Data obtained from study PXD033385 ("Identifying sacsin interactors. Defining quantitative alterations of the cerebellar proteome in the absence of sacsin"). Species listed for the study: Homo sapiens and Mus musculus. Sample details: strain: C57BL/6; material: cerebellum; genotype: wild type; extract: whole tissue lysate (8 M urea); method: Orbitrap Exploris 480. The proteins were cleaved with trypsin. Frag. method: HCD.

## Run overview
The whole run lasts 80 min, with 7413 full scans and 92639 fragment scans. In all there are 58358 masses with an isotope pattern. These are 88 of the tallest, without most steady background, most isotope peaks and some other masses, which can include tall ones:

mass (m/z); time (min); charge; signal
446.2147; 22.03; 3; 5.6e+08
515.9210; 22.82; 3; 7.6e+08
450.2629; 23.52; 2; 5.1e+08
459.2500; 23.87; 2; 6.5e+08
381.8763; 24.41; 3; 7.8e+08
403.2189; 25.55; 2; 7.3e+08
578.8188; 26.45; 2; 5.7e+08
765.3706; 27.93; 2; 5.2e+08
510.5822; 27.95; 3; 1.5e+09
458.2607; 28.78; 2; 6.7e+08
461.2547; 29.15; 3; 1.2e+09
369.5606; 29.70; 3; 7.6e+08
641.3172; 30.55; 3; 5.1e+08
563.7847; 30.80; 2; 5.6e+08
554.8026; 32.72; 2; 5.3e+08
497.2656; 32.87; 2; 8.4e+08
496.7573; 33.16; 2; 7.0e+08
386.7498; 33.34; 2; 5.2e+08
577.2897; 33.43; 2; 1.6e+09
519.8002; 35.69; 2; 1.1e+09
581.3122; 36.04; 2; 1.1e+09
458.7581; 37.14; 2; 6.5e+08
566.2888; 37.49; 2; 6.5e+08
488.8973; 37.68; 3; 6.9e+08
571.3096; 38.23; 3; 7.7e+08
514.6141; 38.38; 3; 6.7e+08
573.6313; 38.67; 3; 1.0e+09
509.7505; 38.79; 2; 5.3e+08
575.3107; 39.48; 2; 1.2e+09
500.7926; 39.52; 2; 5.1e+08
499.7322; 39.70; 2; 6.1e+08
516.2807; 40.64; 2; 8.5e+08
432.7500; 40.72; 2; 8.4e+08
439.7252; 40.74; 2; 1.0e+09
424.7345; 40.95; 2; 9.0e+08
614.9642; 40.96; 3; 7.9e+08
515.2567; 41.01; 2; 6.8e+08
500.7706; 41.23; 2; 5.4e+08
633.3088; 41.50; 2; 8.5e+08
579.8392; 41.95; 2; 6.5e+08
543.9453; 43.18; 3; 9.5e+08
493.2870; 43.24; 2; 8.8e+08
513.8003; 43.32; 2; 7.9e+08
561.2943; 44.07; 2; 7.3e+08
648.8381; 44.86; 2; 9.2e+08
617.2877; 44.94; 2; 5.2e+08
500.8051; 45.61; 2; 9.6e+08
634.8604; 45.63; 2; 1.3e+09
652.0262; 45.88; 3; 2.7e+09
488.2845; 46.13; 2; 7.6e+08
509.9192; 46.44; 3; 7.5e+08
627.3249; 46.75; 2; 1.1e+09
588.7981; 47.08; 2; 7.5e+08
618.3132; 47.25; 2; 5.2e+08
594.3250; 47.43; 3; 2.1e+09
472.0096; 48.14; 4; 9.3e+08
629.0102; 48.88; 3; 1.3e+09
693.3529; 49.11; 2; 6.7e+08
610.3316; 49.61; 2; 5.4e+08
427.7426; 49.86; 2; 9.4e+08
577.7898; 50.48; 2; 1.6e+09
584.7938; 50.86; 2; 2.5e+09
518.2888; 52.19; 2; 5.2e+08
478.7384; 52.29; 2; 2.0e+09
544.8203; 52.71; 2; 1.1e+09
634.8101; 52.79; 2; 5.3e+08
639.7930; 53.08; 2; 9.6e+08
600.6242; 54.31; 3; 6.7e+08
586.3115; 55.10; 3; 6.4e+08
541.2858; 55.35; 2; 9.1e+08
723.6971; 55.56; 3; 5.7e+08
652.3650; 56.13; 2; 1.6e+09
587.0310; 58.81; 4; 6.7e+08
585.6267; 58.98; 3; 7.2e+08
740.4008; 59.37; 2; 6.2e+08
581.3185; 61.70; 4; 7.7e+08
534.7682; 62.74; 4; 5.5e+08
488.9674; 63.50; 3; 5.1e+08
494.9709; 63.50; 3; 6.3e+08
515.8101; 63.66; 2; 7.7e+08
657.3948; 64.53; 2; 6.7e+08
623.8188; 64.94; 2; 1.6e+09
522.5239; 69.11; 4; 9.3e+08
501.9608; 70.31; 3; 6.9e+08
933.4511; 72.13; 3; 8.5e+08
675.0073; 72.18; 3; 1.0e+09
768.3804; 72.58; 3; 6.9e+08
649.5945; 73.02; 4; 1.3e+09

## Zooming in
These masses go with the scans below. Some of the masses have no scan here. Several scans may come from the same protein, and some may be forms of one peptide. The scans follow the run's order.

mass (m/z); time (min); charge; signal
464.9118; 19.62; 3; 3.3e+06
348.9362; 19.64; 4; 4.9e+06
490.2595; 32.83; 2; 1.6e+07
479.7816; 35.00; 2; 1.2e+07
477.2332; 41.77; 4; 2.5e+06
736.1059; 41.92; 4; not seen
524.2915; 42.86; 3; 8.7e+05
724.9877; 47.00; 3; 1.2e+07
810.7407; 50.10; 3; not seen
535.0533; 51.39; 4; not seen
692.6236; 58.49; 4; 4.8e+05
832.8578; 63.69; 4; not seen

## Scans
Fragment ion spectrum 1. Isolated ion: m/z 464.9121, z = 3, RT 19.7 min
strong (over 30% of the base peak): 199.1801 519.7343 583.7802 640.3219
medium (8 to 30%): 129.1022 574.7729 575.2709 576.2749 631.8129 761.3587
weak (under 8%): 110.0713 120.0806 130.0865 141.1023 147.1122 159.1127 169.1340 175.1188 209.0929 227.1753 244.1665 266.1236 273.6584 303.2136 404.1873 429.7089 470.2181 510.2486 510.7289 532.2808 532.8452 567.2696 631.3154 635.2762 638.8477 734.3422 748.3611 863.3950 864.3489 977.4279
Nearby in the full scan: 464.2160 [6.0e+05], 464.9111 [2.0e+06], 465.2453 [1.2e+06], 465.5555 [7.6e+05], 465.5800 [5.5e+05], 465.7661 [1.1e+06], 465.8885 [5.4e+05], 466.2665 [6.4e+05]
Fragment annotation:
147.1122,y(1) +K
303.2136,y(2) +R
532.2808,y(4) +ND
734.3422,y(6) +SD
510.2486,y(8)^2+ +RE
583.7802,y(9)^2+ +F
640.3219,y(10)^2+ +I
227.1753,b(2) +LI
129.1022,y(1)-H2O
130.0865,y(1)-NH3
574.7729,y(9)-H2O^2+
575.2709,y(9)-NH3^2+
631.3154,y(10)-H2O^2+
631.8129,y(10)-NH3^2+
199.1801,a(2)
120.0806,imm F
Interpretation: LIFRESDNDRK
Probability: 0.99

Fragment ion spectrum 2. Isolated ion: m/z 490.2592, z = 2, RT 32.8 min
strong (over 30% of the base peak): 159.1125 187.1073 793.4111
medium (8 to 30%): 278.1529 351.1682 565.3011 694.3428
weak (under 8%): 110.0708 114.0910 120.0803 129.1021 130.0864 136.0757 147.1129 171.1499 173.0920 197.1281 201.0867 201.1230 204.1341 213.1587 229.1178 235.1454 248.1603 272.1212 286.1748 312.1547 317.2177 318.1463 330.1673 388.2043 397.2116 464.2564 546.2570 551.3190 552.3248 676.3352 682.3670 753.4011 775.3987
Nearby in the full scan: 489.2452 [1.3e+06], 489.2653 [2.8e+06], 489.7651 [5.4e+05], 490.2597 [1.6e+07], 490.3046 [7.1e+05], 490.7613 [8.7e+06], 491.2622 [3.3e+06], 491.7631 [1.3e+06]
Fragment annotation:
147.1129,y(1) +K
248.1603,y(2) +T
351.1682,y(3) +C
464.2564,y(4) +L
565.3011,y(5) +T
694.3428,y(6) +E
793.4111,y(7) +V
397.2116,y(7)^2+
187.1073,b(2) +SV
286.1748,b(3) +V
129.1021,y(1)-H2O
130.0864,y(1)-NH3
676.3352,y(6)-H2O
775.3987,y(7)-H2O
388.2043,y(7)-H2O^2+
159.1125,a(2)
201.1230,VE-CO internal
229.1178,VE internal
312.1547,VET-H2O internal
318.1463,TLC internal
330.1673,VET internal
Interpretation: SVVETLCTK
Probability: 0.99

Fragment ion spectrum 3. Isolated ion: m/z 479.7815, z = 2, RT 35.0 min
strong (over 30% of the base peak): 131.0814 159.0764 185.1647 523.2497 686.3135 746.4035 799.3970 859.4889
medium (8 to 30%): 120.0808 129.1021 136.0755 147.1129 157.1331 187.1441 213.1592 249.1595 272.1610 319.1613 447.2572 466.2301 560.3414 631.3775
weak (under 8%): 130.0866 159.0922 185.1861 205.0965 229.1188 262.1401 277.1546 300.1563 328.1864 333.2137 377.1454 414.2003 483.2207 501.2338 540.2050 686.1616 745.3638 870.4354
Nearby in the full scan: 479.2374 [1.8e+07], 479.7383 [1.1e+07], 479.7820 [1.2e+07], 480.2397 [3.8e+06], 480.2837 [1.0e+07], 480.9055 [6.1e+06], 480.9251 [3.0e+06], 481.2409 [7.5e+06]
Fragment annotation:
147.1129,y(1) +K
333.2137,y(3) +SV
447.2572,y(4) +N
560.3414,y(5) +L
631.3775,y(6) +A
746.4035,y(7) +D
859.4889,y(8) +L
213.1592,b(2) +VL
328.1864,b(3) +D
129.1021,y(1)-H2O
130.0866,y(1)-NH3
272.1610,y(5)-NH3^2+
185.1647,a(2)
300.1563,LDA internal
414.2003,DALN internal
Interpretation: VLDALNSVK
Probability: 0.99
Apparently also in the isolation window: SAIYGFGDK [z=2] - b(2) 159.0764, y(2) 262.1401, y(3) 319.1613, y(4) 466.2301, y(5) 523.2497, y(6) 686.3135, y(7) 799.3970, y(8) 870.4354

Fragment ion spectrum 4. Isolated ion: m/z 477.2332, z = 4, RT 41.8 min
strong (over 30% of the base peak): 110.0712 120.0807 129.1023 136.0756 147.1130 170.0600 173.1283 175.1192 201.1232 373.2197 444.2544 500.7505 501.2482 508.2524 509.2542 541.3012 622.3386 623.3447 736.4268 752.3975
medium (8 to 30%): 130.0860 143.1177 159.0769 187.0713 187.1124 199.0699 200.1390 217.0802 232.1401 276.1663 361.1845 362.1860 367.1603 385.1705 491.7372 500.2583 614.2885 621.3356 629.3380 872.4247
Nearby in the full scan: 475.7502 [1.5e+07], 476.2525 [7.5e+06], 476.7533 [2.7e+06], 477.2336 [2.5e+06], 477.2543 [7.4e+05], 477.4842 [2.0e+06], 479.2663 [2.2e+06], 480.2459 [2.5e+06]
Fragment annotation:
175.1192,y(1) +R
276.1663,y(2) +T
373.2197,y(3) +P
187.1124,y(3)^2+
444.2544,y(4) +A
629.3380,y(6) +GQ
872.4247,y(9) +GGE
500.7505,y(10)^2+ +Q
491.7372,y(10)-H2O^2+
201.1232,a(2)
136.0756,imm Y
501.2482,y(10)^2+ isotope
Interpretation: EVYMGNVIQGGEGQAPTR
Probability: 0.90

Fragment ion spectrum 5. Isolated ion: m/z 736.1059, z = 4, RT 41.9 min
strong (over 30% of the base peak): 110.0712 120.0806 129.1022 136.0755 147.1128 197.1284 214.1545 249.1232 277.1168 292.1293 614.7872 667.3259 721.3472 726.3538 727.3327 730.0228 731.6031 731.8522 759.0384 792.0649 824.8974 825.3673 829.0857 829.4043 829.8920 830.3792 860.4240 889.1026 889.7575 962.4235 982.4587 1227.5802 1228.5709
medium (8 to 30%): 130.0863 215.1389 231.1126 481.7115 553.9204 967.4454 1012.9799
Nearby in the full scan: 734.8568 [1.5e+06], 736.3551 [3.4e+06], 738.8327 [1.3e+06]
Fragment annotation:
147.1128,y(1) +K
825.3673,y(7)
962.4235,y(8) +H
481.7115,y(8)^2+
829.8920,y(14)^2+
1012.9799,y(17)^2+ +THK
721.3472,y(18)^3+ +H
759.0384,y(19)^3+ +L
792.0649,y(20)^3+ +V
889.1026,y(22)^3+ +YQ
277.1168,b(2) +EF
129.1022,y(1)-H2O
130.0863,y(1)-NH3
249.1232,a(2)
731.6031,prec-H2O^4+
731.8522,prec-NH3^4+
292.1293,YQ internal
110.0712,imm H
120.0806,imm F
136.0755,imm Y
Interpretation: EFYQVLHTHKPHFMALHC[Carbamidomethyl]QEFGGK
Probability: 0.90

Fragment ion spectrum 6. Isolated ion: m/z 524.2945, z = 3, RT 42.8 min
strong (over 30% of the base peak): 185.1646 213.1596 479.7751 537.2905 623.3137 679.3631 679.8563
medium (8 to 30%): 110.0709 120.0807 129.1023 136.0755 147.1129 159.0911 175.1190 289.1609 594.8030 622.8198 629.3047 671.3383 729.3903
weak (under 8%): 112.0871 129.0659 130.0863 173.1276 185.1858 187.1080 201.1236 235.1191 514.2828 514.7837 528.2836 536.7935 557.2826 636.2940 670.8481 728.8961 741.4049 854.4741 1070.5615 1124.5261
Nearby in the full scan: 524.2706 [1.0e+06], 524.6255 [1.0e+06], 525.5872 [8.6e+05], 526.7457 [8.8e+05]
Fragment annotation: nothing assigned
Interpretation: no peptide assigned

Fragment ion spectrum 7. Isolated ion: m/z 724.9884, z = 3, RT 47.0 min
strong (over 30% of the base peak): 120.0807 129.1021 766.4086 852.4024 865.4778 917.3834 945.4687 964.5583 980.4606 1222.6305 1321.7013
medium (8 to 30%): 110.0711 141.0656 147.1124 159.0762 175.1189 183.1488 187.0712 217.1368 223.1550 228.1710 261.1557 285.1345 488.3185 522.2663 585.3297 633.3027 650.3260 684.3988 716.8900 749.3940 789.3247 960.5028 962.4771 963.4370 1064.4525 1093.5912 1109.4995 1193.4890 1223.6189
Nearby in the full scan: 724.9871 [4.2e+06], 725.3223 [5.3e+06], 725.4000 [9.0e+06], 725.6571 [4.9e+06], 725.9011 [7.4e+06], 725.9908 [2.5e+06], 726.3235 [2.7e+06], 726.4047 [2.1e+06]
Fragment annotation:
147.1124,y(1) +K
261.1557,y(2) +N
522.2663,y(4) +NF
650.3260,y(5) +Q
749.3940,y(6) +V
852.4024,y(7) +C
980.4606,y(8) +Q
1109.4995,y(9) +E
187.0712,b(2) +AD
789.3247,b(7)
917.3834,b(8) +Q
1064.4525,b(9) +F
1193.4890,b(10) +E
129.1021,y(1)-H2O
633.3027,y(5)-NH3
963.4370,y(8)-NH3
159.0762,a(2)
120.0807,imm F
Interpretation: ADETKDEQFEQCVQNFNK
Probability: 0.99

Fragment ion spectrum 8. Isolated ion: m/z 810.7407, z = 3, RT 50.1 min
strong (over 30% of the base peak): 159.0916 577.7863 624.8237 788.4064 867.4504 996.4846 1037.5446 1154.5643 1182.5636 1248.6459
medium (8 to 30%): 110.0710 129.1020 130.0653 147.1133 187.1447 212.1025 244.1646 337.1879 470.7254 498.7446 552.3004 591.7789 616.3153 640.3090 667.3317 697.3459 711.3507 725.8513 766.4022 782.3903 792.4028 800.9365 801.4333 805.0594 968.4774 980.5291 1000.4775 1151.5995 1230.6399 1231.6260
Fragment annotation:
147.1133,y(1) +K
552.3004,y(4) +YLE
667.3317,y(5) +D
766.4022,y(6) +V
867.4504,y(7) +T
980.5291,y(8) +L
1037.5446,y(9) +G
1151.5995,y(10) +N
1248.6459,y(11) +P
624.8237,y(11)^2+
996.4846,b(10)
498.7446,b(10)^2+
1182.5636,b(11) +W
591.7789,b(11)^2+
640.3090,b(12)^2+ +P
697.3459,b(13)^2+ +N
725.8513,b(14)^2+ +G
782.3903,b(15)^2+ +L
129.1020,y(1)-H2O
1230.6399,y(11)-H2O
1231.6260,y(11)-NH3
616.3153,y(11)-NH3^2+
187.1447,a(2)
1154.5643,a(11)
805.0594,prec-NH3^3+
212.1025,PN internal
110.0710,imm H
159.0916,imm W
Interpretation: TIHRETGSGGWPNGLTVDYLEK
Probability: 0.90

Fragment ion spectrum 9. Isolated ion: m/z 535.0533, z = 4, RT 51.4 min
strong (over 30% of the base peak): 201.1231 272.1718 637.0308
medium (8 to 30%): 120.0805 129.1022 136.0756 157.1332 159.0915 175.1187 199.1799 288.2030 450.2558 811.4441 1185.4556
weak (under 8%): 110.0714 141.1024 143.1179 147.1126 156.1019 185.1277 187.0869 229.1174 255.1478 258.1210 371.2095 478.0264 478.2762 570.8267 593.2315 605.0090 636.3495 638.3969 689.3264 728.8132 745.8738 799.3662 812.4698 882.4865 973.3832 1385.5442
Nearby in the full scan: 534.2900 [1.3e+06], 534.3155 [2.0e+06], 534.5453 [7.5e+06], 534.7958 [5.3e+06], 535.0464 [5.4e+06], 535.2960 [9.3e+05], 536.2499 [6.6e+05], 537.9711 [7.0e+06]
Fragment annotation:
175.1187,y(1) +R
288.2030,y(2) +I
450.2558,y(7)^2+
570.8267,y(9)^2+ +QL
636.3495,y(10)^2+ +M
637.0308,y(16)^3+
478.0264,y(16)^4+
229.1174,b(2) +DI
882.4865,y(7)-NH3
201.1231,a(2)
638.3969,PARVTL internal
478.2762,y(16)^4+ isotope
Interpretation: DIPARVTLMQLPTRQEIR
Probability: 0.90

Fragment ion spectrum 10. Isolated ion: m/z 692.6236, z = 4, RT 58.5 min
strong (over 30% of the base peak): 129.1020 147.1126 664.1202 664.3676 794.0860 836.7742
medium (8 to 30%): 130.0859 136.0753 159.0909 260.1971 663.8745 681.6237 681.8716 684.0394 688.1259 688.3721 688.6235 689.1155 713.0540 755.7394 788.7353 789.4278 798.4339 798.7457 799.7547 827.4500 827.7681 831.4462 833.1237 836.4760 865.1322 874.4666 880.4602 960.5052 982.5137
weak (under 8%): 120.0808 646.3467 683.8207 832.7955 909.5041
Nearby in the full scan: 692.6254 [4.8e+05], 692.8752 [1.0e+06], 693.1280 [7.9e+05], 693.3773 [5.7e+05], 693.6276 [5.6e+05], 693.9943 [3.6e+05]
Fragment annotation:
147.1126,y(1) +K
260.1971,y(2) +I
831.4462,y(7)
832.7955,y(20)^3+
646.3467,b(15)^3+
684.0394,b(16)^3+ +L
713.0540,b(17)^3+ +S
755.7394,b(18)^3+ +Q
794.0860,b(19)^3+ +D
836.7742,b(20)^3+ +Q
874.4666,b(21)^3+ +I
129.1020,y(1)-H2O
130.0859,y(1)-NH3
909.5041,y(15)-NH3^2+
960.5052,b(15)-NH3^2+
688.1259,prec-H2O^4+
688.3721,prec-NH3^4+
120.0808,imm F
159.0909,imm W
688.6235,prec-NH3^4+ isotope
833.1237,y(20)^3+ isotope
Interpretation: DRFC[Carbamidomethyl]QLLWRPRPPTLLSQDQIK
Probability: 0.90

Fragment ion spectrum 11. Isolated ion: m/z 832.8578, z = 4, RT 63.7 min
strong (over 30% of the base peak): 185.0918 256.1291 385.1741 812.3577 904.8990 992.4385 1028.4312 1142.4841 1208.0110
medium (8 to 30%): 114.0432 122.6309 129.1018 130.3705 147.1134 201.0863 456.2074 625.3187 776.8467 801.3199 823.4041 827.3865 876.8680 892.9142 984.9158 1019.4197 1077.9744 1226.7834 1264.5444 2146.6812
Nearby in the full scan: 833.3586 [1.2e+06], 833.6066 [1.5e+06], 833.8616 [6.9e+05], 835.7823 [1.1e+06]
Fragment annotation:
147.1134,y(1) +K
992.4385,y(9)
776.8467,y(14)^2+
812.3577,y(15)^2+ +A
904.8990,y(17)^2+ +GQ
984.9158,y(18)^2+ +C[Carbamidomethyl]
1028.4312,y(19)^2+ +S
1077.9744,y(20)^2+ +V
1142.4841,y(21)^2+ +E
1208.0110,y(22)^2+ +M
1264.5444,y(23)^2+ +I
185.0918,b(2) +[Acetyl]-AA
256.1291,b(3) +A
385.1741,b(4) +E
456.2074,b(5) +A
801.3199,b(8) +ANC[Carbamidomethyl]
129.1018,y(1)-H2O
1019.4197,y(19)-H2O^2+
201.0863,AE internal
Interpretation: [Acetyl]-AAAEAANC[Carbamidomethyl]IMEVSC[Carbamidomethyl]GQAESSEKPNAEDMTSK
Probability: 0.99

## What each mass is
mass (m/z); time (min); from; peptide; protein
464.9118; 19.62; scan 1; LIFRESDNDRK; Inpp5a
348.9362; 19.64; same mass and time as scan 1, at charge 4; LIFRESDNDRK; Inpp5a
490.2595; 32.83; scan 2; SVVETLCTK; Inpp5a
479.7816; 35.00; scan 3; VLDALNSVK; Ca1
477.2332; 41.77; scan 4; EVYMGNVIQGGEGQAPTR; Acat1
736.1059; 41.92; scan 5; EFYQVLHTHKPHFMALHC[Carbamidomethyl]QEFGGK; Inpp5a
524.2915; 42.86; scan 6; unlabelled; -
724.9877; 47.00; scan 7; ADETKDEQFEQCVQNFNK; Bin1
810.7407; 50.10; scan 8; TIHRETGSGGWPNGLTVDYLEK; Lrp1
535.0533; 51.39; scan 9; DIPARVTLMQLPTRQEIR; Eif3b
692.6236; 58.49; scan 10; DRFC[Carbamidomethyl]QLLWRPRPPTLLSQDQIK; Eif3b
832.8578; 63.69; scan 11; [Acetyl]-AAAEAANC[Carbamidomethyl]IMEVSC[Carbamidomethyl]GQAESSEKPNAEDMTSK; a variant or close relative of Prmt1

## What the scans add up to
- Scans 1, 2 and 5: 3 peptides of Inositol polyphosphate-5-phosphatase A (Inpp5a, Q7TNC9). These scans cover residues 36-59, 241-249 and 266-276 of its 412 residues.
- Scans 9 and 10: 2 peptides of Eukaryotic translation initiation factor 3 subunit B (Eif3b, Q8JZQ9). These scans cover residues 477-494 and 686-707 of its 803 residues.